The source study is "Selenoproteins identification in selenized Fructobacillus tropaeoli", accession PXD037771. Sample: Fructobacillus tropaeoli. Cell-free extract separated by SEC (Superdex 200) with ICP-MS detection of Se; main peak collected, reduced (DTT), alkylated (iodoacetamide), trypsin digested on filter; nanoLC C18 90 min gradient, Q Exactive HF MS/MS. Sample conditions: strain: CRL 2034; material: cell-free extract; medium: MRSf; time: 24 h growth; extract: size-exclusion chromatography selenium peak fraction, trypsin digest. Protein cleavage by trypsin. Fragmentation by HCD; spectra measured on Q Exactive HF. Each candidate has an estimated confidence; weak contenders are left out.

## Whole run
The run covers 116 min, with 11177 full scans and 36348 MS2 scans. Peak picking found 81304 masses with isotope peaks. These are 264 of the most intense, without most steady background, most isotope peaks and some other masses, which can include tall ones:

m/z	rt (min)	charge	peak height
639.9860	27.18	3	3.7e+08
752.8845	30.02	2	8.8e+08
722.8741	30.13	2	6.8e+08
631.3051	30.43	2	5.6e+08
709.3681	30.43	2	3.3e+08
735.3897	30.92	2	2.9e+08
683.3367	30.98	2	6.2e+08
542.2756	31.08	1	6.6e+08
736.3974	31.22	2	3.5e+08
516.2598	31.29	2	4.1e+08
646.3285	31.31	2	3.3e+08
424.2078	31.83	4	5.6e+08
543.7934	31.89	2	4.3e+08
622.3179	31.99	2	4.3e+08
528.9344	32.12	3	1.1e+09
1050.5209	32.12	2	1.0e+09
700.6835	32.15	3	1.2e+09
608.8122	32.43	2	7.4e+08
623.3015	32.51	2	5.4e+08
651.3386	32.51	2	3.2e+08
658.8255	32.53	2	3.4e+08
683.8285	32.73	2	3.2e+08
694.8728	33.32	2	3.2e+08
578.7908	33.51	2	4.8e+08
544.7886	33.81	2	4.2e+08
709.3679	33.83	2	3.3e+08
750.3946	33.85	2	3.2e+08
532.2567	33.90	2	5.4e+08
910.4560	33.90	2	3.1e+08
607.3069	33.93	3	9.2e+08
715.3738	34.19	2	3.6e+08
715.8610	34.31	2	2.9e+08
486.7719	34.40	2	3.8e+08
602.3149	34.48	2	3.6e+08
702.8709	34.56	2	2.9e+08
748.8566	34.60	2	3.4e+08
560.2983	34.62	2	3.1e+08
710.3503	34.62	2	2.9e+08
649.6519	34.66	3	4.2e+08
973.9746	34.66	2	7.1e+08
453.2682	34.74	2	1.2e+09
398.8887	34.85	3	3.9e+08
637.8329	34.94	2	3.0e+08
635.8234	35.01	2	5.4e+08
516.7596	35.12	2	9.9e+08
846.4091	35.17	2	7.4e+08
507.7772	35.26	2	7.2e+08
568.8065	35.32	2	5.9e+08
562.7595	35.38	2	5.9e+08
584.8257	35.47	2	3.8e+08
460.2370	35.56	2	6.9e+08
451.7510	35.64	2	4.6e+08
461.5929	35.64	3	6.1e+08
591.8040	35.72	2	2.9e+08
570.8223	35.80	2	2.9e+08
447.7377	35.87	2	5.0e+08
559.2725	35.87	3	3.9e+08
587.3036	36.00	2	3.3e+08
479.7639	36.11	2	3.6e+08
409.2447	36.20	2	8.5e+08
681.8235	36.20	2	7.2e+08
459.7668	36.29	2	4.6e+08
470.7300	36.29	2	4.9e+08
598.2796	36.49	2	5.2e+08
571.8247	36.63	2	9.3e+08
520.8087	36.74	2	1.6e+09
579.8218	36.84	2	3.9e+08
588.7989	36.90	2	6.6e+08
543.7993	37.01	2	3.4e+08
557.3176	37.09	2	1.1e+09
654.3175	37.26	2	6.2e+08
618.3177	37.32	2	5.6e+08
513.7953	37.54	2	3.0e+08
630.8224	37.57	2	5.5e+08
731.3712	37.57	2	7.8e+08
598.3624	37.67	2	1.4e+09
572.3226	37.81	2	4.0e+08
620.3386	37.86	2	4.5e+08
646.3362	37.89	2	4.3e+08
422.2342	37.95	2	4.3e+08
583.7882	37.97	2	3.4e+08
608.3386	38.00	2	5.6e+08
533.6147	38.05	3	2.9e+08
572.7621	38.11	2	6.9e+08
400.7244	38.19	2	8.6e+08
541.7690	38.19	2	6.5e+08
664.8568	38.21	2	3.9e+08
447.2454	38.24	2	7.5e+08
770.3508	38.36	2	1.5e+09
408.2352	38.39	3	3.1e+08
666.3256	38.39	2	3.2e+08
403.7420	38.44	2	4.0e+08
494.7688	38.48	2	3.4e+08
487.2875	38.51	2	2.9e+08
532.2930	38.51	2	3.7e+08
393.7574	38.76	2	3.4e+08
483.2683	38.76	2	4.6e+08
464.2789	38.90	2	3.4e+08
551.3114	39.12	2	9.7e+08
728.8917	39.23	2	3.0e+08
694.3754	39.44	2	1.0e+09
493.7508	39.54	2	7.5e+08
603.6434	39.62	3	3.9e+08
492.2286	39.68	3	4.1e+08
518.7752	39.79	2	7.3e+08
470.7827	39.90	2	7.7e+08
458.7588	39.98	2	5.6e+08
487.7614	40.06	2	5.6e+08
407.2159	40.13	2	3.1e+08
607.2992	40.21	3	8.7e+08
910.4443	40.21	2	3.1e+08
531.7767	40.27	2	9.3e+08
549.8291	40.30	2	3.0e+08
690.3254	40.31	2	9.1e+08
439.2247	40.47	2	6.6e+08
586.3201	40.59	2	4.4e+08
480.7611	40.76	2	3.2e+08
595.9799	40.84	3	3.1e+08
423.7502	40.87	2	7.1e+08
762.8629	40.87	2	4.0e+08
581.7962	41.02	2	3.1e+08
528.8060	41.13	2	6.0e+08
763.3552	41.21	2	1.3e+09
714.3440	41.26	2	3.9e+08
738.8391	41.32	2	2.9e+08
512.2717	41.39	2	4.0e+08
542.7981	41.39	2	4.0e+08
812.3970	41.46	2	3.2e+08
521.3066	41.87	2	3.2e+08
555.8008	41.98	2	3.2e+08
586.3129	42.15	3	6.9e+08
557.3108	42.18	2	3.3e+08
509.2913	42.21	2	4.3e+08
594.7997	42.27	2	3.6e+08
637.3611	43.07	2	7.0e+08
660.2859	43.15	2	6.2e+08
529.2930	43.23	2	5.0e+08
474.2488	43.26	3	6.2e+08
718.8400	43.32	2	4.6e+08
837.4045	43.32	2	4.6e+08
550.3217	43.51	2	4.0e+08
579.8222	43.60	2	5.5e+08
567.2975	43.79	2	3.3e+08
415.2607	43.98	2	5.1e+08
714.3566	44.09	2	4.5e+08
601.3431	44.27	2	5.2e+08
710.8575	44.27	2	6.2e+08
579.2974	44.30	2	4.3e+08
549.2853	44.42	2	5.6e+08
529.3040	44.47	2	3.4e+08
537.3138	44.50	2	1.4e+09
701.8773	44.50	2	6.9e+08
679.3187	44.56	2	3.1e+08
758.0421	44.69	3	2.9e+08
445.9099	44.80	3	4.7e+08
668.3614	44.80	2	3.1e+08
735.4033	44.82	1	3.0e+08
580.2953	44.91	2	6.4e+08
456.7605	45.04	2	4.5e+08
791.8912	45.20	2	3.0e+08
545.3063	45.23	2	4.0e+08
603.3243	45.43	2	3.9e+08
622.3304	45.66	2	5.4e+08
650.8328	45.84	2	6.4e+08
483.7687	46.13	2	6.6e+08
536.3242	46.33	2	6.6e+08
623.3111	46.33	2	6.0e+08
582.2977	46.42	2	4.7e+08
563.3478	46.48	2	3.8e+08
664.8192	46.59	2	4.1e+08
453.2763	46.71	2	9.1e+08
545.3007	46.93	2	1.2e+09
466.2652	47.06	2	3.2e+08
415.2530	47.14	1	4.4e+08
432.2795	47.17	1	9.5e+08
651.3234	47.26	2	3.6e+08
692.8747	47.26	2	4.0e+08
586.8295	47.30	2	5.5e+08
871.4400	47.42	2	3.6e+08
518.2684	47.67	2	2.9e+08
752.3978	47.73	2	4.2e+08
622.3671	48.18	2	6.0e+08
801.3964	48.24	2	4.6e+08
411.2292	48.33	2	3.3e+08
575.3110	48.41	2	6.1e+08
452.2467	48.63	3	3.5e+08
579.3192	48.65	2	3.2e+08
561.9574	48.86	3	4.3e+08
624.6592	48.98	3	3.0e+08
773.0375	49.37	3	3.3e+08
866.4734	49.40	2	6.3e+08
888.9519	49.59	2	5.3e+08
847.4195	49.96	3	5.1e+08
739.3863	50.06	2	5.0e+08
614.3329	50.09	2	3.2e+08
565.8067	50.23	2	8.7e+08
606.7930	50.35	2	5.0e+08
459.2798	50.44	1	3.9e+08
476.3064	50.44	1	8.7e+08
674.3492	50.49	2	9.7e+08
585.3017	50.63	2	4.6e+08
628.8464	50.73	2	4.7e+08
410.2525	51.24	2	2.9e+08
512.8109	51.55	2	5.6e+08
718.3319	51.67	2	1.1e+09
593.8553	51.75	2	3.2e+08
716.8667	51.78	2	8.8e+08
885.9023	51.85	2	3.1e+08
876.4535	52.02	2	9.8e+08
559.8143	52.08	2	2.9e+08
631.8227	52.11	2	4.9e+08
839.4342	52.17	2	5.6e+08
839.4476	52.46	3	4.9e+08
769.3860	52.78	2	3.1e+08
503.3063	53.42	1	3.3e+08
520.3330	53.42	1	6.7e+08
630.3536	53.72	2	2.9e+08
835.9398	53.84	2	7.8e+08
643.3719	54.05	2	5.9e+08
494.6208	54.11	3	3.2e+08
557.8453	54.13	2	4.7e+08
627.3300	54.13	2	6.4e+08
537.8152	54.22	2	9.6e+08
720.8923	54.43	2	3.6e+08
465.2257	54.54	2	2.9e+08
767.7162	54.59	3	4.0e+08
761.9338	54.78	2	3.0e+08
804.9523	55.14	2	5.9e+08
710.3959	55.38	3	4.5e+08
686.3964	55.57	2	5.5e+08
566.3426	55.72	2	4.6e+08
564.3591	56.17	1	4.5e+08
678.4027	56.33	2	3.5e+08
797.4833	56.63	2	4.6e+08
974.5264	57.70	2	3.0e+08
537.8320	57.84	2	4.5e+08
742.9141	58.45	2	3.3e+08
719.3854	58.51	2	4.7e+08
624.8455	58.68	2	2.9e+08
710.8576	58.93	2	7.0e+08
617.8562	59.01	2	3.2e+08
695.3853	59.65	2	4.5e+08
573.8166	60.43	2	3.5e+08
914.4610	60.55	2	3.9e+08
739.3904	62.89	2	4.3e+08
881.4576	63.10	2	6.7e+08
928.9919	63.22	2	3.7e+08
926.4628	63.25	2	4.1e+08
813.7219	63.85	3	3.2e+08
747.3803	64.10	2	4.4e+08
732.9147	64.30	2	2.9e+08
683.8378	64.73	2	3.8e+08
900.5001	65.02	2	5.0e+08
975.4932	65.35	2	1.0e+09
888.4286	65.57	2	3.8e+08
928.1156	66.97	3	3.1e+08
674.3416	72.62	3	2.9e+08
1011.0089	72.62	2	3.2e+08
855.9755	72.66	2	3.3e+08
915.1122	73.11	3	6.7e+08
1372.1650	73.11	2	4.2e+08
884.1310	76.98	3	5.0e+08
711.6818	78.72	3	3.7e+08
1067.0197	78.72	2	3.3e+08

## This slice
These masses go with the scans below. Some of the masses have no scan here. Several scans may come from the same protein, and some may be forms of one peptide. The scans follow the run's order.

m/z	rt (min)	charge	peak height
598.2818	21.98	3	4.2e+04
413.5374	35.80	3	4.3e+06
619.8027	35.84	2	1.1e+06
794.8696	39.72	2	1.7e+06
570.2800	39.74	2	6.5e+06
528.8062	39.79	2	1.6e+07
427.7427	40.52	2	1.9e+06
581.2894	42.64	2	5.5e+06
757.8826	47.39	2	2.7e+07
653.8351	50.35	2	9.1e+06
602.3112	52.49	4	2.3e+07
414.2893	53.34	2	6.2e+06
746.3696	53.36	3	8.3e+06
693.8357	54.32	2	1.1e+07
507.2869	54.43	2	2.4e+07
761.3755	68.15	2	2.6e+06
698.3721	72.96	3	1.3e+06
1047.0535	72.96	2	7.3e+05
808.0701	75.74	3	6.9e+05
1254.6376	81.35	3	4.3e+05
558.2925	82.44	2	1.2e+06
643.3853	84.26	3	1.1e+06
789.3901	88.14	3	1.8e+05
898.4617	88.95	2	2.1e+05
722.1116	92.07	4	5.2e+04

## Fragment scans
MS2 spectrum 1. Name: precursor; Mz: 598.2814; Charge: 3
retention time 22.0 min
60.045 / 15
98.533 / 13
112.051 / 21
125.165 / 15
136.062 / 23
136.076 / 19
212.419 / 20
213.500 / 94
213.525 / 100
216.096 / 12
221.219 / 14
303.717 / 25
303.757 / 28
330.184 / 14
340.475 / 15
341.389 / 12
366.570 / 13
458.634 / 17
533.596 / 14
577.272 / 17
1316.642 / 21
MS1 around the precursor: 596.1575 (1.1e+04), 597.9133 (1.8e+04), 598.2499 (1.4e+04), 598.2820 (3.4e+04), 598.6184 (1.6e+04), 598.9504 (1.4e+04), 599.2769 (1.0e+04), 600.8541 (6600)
Assignments: none made
Likeliest peptide: no reliable match

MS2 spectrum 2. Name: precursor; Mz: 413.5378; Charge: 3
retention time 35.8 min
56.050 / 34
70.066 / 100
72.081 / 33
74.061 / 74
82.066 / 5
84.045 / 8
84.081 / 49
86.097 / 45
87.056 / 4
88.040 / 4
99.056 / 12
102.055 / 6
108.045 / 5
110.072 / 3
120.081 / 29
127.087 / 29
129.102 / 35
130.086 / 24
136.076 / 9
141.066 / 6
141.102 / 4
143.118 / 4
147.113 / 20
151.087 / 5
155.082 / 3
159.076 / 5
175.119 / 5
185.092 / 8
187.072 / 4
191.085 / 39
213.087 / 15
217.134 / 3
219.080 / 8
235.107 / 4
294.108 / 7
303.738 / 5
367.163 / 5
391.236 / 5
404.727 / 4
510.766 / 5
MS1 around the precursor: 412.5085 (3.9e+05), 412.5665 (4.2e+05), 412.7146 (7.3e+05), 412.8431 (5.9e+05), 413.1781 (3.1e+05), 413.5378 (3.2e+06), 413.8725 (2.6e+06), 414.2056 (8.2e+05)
Assignments:
- 70.066: Imm-P
- 74.061: y1++
- 84.081: Imm-K-NH3
- 87.056: Imm-N
- 88.040: Imm-D
- 120.081: Imm-F
- 129.102: y1-H2O
- 130.086: y1-NH3
- 147.113: y1
- 155.082: b2-CH4SO
- 185.092: internal PD-CO
- 191.085: a2
- 213.087: internal PD
- 219.080: b2
- 367.163: b4-CH4SO
- 391.236: y3
- 404.727: y6++
- 510.766: y8++
Likeliest peptide: M[Oxidation]APDFNRPFK (90%)
Source protein: Amino acid:H+ symporter family (PotE) (FTRO_0030890, A0A3F3HE43)

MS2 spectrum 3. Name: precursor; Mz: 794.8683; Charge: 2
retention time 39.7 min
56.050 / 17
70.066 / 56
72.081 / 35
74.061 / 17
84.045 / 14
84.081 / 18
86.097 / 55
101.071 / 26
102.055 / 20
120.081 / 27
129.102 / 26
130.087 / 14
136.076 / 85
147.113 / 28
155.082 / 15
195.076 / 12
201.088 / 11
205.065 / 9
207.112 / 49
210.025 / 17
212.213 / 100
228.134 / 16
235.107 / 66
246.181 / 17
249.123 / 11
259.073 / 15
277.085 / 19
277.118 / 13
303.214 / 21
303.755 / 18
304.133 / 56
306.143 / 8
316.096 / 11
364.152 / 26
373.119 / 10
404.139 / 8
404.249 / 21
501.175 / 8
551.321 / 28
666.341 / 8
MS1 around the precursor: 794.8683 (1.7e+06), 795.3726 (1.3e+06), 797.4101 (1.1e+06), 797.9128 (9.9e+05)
Assignments: none made
Likeliest peptide: not identified

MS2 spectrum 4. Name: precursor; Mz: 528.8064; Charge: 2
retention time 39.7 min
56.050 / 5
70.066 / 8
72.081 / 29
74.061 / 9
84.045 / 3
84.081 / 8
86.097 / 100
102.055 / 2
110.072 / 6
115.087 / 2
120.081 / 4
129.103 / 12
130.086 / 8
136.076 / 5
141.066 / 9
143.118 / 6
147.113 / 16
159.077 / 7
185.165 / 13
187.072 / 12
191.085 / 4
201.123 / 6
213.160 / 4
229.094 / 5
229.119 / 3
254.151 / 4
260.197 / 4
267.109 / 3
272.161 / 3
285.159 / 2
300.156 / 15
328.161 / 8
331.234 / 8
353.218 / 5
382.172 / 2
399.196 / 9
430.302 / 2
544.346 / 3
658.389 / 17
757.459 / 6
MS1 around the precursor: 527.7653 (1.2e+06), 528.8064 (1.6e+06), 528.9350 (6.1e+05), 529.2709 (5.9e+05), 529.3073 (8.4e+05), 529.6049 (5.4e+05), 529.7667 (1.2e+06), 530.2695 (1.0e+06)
Assignments:
- 72.081: Imm-V
- 84.081: Imm-K-NH3
- 86.097: Imm-L/I
- 129.103: y1-H2O
- 130.086: y1-NH3
- 147.113: y1
- 159.077: a2
- 185.165: internal LV-CO
- 187.072: b2
- 201.123: internal DL-CO
- 213.160: internal LV
- 229.094: internal NN
- 229.119: internal DL
- 260.197: y2
- 272.161: a3
- 300.156: b3
- 328.161: internal VNN
- 331.234: y3
- 399.196: internal NNVA
- 430.302: y4
- 544.346: y5
- 658.389: y6
- 757.459: y7
Likeliest peptide: ADLVNNVAIK (99%)
Source protein: Cytoplasmic protein (FTRO_0022180, A0A3F3H1Z7)

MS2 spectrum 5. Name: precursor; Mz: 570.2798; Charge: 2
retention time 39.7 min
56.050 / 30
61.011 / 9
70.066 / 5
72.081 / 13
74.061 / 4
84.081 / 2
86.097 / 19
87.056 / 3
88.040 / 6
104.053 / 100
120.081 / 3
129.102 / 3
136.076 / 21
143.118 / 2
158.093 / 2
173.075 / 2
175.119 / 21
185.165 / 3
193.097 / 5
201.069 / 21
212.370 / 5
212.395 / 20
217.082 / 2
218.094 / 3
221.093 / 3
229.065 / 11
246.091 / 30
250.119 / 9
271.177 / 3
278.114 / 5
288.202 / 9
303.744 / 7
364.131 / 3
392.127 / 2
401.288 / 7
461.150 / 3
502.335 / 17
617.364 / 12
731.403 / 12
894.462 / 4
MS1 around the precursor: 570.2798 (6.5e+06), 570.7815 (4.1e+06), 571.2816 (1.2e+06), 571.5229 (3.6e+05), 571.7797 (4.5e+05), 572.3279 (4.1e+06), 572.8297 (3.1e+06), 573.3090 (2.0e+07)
Assignments:
- 74.061: Imm-T
- 86.097: Imm-L/I
- 87.056: Imm-N
- 88.040: Imm-D
- 104.053: Imm-M
- 136.076: Imm-Y
- 158.093: y1-NH3
- 175.119: y1
- 217.082: internal DT
- 218.094: a2
- 229.065: b2-NH3
- 246.091: b2
- 250.119: internal NY-CO
- 271.177: y2-NH3
- 278.114: internal NY
- 288.202: y2
- 392.127: b3-NH3
- 401.288: y3
- 502.335: y4
- 617.364: y5
- 731.403: y6
- 894.462: y7
Likeliest peptide: MNYNDTIIR (99%)
Source protein: Cytoplasmic protein (FTRO_0022180, A0A3F3H1Z7)

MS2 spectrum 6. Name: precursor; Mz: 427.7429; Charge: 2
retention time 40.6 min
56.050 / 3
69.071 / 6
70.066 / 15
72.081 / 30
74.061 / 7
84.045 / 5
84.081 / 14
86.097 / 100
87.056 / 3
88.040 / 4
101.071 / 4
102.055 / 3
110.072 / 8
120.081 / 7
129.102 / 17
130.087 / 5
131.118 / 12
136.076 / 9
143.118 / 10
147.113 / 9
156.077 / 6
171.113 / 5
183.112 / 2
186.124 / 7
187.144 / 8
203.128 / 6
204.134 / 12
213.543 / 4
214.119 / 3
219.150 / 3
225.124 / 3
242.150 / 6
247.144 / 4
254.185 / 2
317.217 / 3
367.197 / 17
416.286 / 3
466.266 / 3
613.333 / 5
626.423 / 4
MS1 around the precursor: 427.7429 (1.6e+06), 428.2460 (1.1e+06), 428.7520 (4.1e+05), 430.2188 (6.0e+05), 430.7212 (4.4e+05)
Assignments:
- 72.081: Imm-V
- 84.045: Imm-Q-NH3
- 84.081: Imm-K-NH3
- 86.097: Imm-L/I
- 101.071: Imm-Q
- 120.081: Imm-F
- 129.102: y1-H2O
- 130.087: y1-NH3
- 136.076: Imm-Y
- 147.113: y1
- 186.124: y2-H2O
- 204.134: y2
- 219.150: internal FV-CO
- 225.124: b2-NH3
- 242.150: b2
- 247.144: internal FV
- 367.197: y3
- 466.266: y4
- 613.333: y5
Likeliest peptide: IQFVYGK (99%)
Source protein: tRNA1(Val) A37 N6-methylase TrmN6 (TrmN6) (R53137_KAKDMLNK_00617, A0ABN9YRE1)

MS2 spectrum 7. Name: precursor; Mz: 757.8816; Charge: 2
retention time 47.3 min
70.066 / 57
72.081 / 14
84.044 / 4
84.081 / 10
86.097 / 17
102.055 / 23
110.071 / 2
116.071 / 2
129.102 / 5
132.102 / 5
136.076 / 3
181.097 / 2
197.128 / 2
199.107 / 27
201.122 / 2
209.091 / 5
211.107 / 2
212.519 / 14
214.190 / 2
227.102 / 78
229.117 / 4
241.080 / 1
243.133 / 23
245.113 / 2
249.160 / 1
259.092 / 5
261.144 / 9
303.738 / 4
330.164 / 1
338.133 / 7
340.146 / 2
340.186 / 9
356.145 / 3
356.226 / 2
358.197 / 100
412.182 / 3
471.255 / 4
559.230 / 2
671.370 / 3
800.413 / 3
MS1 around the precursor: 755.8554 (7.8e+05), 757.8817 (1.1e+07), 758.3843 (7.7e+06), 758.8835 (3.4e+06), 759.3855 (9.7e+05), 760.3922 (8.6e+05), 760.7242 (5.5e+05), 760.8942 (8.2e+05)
Assignments:
- 70.066: Imm-P
- 72.081: Imm-V
- 84.044: Imm-E-H2O
- 84.081: Imm-K-NH3
- 86.097: Imm-L/I
- 102.055: Imm-E
- 132.102: y1
- 199.107: internal EP-CO
- 201.122: internal TV
- 209.091: internal EP-H2O
- 211.107: internal VE-H2O
- 214.190: a2
- 227.102: internal EP
- 229.117: internal VE
- 241.080: internal EE-H2O
- 243.133: y2-H2O
- 259.092: internal EE
- 261.144: y2
- 330.164: internal TVE
- 338.133: internal EEP-H2O
- 340.186: y3-H2O
- 356.145: internal EEP
- 356.226: b3
- 358.197: y3
- 471.255: b4
- 671.370: b6
- 800.413: b7
Likeliest peptide: KINDTVEVEEPEL (99%)
Source protein: Amino acid:H+ symporter family (PotE) (FTRO_0030890, A0A3F3HE43)

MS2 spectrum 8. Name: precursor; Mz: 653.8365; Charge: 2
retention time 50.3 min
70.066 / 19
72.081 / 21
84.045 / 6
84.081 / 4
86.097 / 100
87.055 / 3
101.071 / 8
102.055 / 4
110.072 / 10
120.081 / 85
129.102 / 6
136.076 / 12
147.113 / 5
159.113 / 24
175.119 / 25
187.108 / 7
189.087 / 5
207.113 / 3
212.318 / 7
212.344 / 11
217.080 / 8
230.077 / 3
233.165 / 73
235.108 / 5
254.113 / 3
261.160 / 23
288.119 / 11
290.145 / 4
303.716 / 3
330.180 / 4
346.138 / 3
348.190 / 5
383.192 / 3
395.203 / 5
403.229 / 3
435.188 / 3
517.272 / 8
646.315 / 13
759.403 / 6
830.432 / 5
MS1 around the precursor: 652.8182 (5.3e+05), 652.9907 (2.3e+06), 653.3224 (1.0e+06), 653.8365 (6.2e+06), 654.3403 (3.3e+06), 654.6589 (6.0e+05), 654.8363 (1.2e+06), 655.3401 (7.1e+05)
Assignments:
- 84.045: Imm-E-H2O
- 86.097: Imm-L/I
- 87.055: Imm-N
- 102.055: Imm-E
- 120.081: Imm-F
- 175.119: y1
- 189.087: internal SE-CO
- 207.113: internal FS-CO
- 217.080: internal SE
- 233.165: a2
- 235.108: internal FS
- 261.160: b2
- 288.119: internal SEA
- 290.145: y2
- 330.180: b3-H2O
- 348.190: b3
- 403.229: y3
- 435.188: internal FSEA
- 517.272: y4
- 646.315: y5
- 759.403: y6
- 830.432: y7
Likeliest peptide: LFSEAIENIDR (99%)
Source protein: Permease component (PhnE) (R53137_KAKDMLNK_00800, A0ABN9YRL4)

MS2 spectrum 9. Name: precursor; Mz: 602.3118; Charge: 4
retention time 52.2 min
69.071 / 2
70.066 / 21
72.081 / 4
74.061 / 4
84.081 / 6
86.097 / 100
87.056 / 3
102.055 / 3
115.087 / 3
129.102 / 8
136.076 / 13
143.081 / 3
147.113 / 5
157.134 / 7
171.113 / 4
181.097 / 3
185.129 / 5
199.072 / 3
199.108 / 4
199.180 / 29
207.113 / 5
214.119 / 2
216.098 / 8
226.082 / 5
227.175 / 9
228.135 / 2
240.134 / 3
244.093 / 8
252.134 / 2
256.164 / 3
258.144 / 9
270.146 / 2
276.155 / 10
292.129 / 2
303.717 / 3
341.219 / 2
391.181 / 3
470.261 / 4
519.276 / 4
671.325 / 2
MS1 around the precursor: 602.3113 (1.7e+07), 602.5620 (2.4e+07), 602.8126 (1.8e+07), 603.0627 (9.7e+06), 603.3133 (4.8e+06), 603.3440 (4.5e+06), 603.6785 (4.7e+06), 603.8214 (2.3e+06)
Assignments: none made
Likeliest peptide: unidentified

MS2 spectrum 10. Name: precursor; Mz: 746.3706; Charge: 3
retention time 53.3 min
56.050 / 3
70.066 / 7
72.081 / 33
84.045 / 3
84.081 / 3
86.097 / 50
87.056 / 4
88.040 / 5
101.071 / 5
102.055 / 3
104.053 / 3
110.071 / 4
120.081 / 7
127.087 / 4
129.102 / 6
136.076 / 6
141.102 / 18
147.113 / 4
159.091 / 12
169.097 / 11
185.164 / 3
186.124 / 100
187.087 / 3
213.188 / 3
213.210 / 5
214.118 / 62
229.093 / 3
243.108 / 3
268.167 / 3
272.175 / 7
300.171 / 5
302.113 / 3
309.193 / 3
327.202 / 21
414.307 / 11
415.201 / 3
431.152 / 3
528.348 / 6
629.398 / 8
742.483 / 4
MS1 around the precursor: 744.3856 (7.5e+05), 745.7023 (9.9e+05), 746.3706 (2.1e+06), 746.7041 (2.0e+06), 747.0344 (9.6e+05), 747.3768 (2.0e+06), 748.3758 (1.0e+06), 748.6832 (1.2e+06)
Assignments: none made
Likeliest peptide: unassigned

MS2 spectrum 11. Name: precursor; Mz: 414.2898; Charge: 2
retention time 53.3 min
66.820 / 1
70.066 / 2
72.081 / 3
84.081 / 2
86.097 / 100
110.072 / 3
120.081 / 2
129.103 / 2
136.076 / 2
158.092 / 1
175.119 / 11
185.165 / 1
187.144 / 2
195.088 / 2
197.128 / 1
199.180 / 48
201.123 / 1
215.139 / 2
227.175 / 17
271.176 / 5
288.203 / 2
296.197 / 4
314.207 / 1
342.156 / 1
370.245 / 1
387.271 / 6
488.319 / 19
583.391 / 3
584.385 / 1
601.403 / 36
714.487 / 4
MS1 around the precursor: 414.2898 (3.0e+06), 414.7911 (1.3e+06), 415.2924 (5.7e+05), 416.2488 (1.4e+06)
Assignments:
- 72.081: Imm-V
- 86.097: Imm-L/I
- 158.092: y1-NH3
- 175.119: y1
- 187.144: internal LT-CO
- 197.128: internal LT-H2O
- 199.180: a2
- 201.123: internal TV
- 215.139: internal LT
- 227.175: b2
- 271.176: y2-NH3
- 288.203: y2
- 296.197: internal LTV-H2O
- 314.207: internal LTV
- 370.245: y3-NH3
- 387.271: y3
- 488.319: y4
- 583.391: y5-H2O
- 601.403: y5
- 714.487: y6
Likeliest peptide: LLLTVIR (99%)
Source protein: Permease component (PhnE) (R53137_KAKDMLNK_00800, A0ABN9YRL4)

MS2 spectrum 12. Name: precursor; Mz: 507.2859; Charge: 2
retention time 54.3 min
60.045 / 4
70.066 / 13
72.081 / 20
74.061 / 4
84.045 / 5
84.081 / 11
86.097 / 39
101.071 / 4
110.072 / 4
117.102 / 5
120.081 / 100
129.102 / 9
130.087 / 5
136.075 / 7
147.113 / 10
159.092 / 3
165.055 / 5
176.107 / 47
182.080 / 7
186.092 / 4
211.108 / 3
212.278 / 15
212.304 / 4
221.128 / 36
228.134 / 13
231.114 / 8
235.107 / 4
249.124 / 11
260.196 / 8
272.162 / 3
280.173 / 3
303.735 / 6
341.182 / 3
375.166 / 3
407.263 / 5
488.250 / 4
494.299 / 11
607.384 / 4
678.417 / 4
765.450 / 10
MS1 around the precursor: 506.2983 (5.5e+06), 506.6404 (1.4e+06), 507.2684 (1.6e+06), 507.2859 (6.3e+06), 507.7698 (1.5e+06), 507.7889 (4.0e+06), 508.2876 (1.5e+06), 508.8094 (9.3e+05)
Assignments:
- 60.045: Imm-S
- 74.061: Imm-T
- 84.081: Imm-K-NH3
- 86.097: Imm-L/I
- 120.081: Imm-F
- 129.102: y1-H2O
- 130.087: y1-NH3
- 147.113: y1
- 221.128: a2
- 231.114: b2-H2O
- 235.107: internal SF
- 249.124: b2
- 260.196: y2
- 272.162: internal SAI
- 407.263: y3
- 494.299: y4
- 607.384: y5
- 678.417: y6
- 765.450: y7
Likeliest peptide: FTSAISFLK (99%)
Source protein: Amino acid:H+ symporter family (PotE) (FTRO_0030890, A0A3F3HE43)

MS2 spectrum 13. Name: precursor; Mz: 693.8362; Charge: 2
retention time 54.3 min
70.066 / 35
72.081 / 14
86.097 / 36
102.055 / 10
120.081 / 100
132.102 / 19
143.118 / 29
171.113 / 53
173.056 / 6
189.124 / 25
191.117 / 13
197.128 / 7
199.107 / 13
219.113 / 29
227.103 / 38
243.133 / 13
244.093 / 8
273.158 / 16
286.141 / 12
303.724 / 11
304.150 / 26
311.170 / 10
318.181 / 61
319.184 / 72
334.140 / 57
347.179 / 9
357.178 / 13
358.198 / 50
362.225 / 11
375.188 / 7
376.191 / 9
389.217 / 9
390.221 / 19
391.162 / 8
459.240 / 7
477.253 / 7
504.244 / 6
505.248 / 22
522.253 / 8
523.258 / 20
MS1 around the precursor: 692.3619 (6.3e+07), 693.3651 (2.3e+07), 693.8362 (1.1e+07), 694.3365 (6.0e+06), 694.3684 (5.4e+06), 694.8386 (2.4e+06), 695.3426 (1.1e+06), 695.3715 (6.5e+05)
Assignments:
- 70.066: Imm-P
- 72.081: Imm-V
- 86.097: Imm-L/I
- 102.055: Imm-E
- 132.102: y1
- 243.133: y2-H2O
- 358.198: y3
Likeliest peptide: INDTVEVEEPEL (60%)
Source protein: Amino acid:H+ symporter family (PotE) (FTRO_0030890, A0A3F3HE43), if the peptide is right

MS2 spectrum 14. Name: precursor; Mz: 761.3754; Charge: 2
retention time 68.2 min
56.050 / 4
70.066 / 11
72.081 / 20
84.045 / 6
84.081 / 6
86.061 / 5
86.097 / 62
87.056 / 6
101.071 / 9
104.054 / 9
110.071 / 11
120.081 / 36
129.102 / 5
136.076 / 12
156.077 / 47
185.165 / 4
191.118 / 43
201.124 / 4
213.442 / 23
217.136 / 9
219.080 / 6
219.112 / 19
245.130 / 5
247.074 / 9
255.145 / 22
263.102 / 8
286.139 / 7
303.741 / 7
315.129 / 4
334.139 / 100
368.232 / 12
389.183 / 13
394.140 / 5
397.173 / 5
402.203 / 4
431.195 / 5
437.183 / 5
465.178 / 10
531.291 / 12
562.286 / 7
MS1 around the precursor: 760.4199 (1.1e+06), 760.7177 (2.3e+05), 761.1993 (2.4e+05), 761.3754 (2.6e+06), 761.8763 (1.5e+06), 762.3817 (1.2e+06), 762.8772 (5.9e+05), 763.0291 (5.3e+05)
Assignments:
- 72.081: Imm-V
- 84.045: Imm-Q-NH3
- 86.097: Imm-L/I
- 101.071: Imm-Q
- 104.054: Imm-M
- 110.071: Imm-H
- 120.081: Imm-F
- 136.076: Imm-Y
- 156.077: y1
- 191.118: a2
- 217.136: internal MI-CO
- 219.080: internal DM-CO
- 219.112: b2
- 245.130: internal MI
- 247.074: internal DM
- 255.145: y2
- 263.102: internal FD
- 286.139: internal DAV
- 315.129: internal QDA
- 334.139: b3
- 368.232: y3
- 394.140: internal FDM
- 437.183: a4
- 465.178: b4
- 531.291: y4
Likeliest peptide: AFDMIQDAVYLVH (99%)
Source protein: SAM-dependent methyltransferase (R53137_KAKDMLNK_00292, A0ABM9MP04)

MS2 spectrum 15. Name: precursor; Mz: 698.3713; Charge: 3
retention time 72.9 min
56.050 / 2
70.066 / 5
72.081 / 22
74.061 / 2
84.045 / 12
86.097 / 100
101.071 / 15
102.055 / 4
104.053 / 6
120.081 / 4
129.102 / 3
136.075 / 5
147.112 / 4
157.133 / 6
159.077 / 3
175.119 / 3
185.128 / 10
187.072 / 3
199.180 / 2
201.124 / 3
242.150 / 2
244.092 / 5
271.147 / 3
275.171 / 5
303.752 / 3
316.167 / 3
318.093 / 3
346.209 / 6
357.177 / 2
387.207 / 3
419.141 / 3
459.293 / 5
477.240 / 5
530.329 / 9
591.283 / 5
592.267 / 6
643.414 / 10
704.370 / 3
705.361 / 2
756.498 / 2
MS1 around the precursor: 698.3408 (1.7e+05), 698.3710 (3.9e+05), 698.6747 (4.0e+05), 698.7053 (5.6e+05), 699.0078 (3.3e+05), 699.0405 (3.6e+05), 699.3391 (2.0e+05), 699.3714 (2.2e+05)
Assignments:
- 74.061: y1++
- 84.045: Imm-Q-NH3
- 86.097: Imm-L/I
- 101.071: Imm-Q
- 104.053: Imm-M
- 129.102: y1-H2O
- 136.075: Imm-Y
- 147.112: y1
- 157.133: a2
- 185.128: b2
- 201.124: y2-NH3
- 242.150: internal LQ
- 275.171: y3
- 316.167: b3
- 318.093: internal SDD
- 346.209: y4
- 357.177: internal DLQ
- 387.207: b4
- 419.141: internal TSDD
- 459.293: y5
- 530.329: y6
- 643.414: y7
- 756.498: y8
Likeliest peptide: IAMAYTSDDLQQLLALAGAK (99%)
Source protein: Cytoplasmic protein (FTRO_0022180, A0A3F3H1Z7)

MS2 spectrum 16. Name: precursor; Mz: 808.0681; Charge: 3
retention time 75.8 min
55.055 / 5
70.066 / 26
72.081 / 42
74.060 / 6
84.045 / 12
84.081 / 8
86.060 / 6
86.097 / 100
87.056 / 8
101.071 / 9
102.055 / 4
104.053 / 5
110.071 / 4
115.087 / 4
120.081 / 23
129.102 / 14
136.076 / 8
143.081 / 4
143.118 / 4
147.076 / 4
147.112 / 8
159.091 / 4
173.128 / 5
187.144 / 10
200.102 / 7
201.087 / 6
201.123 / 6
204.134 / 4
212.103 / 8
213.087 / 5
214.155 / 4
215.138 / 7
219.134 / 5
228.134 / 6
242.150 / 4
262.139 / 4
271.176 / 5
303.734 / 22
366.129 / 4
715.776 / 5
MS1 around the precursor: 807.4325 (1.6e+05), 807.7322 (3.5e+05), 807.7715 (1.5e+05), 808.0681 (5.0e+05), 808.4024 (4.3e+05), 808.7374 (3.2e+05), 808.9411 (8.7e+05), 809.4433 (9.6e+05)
Assignments: none made
Likeliest peptide: unidentified

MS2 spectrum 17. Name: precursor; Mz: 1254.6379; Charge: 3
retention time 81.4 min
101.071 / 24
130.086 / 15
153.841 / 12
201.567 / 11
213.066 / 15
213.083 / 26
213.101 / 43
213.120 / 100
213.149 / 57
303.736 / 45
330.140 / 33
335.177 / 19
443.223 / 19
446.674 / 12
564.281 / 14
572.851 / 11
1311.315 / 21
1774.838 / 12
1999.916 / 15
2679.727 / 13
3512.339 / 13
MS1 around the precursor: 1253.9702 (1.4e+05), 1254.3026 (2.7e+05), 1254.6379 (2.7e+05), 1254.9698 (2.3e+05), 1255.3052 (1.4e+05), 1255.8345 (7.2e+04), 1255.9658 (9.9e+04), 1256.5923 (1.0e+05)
Assignments: none made
Likeliest peptide: unidentified

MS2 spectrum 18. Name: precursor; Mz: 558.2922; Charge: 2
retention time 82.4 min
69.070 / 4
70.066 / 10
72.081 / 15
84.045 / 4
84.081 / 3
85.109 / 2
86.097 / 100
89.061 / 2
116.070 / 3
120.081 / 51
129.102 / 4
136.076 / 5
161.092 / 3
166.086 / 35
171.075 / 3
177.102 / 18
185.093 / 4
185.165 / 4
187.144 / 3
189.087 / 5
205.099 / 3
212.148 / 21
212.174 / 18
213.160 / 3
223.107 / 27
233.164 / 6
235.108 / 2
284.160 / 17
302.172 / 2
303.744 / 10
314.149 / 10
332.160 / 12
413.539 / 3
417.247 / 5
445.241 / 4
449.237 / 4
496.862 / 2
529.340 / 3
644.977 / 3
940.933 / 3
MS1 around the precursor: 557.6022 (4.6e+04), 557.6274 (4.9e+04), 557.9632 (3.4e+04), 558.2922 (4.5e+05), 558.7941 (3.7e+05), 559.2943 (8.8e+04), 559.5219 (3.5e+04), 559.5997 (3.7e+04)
Assignments: none made
Likeliest peptide: none found

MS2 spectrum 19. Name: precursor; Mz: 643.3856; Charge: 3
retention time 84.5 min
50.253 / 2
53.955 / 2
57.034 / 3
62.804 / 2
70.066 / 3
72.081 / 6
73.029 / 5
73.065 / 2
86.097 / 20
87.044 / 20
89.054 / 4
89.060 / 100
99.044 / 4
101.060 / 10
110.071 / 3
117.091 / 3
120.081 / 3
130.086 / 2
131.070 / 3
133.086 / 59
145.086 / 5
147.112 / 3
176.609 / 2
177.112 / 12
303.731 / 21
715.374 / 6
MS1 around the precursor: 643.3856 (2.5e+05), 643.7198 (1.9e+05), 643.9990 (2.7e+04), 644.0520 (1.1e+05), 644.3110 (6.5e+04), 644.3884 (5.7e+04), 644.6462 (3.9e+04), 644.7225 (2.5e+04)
Assignments: none made
Likeliest peptide: unassigned

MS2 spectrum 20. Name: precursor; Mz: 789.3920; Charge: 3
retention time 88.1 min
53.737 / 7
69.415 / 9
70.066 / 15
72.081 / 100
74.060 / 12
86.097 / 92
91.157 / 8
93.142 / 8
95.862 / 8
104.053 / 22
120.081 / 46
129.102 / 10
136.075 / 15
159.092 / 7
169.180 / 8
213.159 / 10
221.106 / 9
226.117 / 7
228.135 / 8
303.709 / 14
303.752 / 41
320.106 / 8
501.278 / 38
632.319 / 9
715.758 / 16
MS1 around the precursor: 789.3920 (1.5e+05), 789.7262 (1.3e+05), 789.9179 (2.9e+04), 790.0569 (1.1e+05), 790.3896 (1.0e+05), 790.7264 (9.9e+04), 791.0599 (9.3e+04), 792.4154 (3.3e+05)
Assignments: none made
Likeliest peptide: not identified

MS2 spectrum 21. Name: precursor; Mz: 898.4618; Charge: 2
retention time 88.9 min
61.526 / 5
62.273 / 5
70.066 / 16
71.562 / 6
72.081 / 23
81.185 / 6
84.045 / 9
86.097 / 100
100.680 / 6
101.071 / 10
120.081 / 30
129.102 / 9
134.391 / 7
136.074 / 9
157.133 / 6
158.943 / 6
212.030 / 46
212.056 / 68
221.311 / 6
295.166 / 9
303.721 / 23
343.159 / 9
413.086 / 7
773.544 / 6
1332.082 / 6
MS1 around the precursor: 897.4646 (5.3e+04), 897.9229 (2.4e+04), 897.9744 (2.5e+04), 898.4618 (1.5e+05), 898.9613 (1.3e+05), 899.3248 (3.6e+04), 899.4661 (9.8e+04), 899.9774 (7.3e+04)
Assignments: none made
Likeliest peptide: no reliable match

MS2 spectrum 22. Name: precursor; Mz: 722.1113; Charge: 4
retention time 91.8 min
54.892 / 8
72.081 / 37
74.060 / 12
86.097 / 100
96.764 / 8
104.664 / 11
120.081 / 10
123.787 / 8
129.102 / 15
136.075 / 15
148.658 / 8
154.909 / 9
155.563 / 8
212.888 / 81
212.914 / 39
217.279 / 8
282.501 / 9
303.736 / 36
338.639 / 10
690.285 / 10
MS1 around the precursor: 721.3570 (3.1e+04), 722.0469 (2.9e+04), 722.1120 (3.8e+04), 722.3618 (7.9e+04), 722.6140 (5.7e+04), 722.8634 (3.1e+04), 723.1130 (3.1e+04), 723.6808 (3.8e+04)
Assignments: none made
Likeliest peptide: unassigned

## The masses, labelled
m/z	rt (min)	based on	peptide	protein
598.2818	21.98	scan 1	unknown	-
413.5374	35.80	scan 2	M[Oxidation]APDFNRPFK	Amino acid:H+ symporter family (PotE) (A0A3F3HE43)
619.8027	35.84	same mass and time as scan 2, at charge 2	M[Oxidation]APDFNRPFK	Amino acid:H+ symporter family (PotE) (A0A3F3HE43)
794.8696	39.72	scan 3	unknown	-
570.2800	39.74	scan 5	MNYNDTIIR	Cytoplasmic protein (A0A3F3H1Z7)
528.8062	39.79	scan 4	ADLVNNVAIK	Cytoplasmic protein (A0A3F3H1Z7)
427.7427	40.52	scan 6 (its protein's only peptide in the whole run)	IQFVYGK	tRNA1(Val) A37 N6-methylase TrmN6 (TrmN6) (A0ABN9YRE1) (rests on one peptide)
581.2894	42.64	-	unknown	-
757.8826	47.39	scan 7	KINDTVEVEEPEL	Amino acid:H+ symporter family (PotE) (A0A3F3HE43)
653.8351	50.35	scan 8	LFSEAIENIDR	Permease component (PhnE) (A0ABN9YRL4)
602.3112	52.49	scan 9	unknown	-
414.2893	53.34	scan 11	LLLTVIR	Permease component (PhnE) (A0ABN9YRL4)
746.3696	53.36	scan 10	unknown	-
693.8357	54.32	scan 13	INDTVEVEEPEL (uncertain)	Amino acid:H+ symporter family (PotE) (A0A3F3HE43), if the peptide is right
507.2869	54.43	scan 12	FTSAISFLK	Amino acid:H+ symporter family (PotE) (A0A3F3HE43)
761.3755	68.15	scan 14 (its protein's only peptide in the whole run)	AFDMIQDAVYLVH	SAM-dependent methyltransferase (A0ABM9MP04) (rests on one peptide)
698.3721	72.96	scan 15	IAMAYTSDDLQQLLALAGAK	Cytoplasmic protein (A0A3F3H1Z7)
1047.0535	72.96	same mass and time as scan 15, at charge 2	IAMAYTSDDLQQLLALAGAK	Cytoplasmic protein (A0A3F3H1Z7)
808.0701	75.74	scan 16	unknown	-
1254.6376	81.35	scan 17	unknown	-
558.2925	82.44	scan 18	unknown	-
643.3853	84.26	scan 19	unknown	-
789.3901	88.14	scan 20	unknown	-
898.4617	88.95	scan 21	unknown	-
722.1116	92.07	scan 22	unknown	-

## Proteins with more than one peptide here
- Scans 2, 7 and 12: 3 peptides of Amino acid:H+ symporter family (PotE) (FTRO_0030890, A0A3F3HE43). These scans cover residues 158-166, 391-400 and 524-536 of its 536 residues. Scan 13 may belong here too.
- Scans 4, 5 and 15: 3 peptides of Cytoplasmic protein (FTRO_0022180, A0A3F3H1Z7). These scans cover residues 1-9, 91-100 and 104-123 of its 161 residues.
- Scans 8 and 11: 2 peptides of Permease component (PhnE) (R53137_KAKDMLNK_00800, A0ABN9YRL4). These scans cover residues 113-119 and 156-166 of its 263 residues.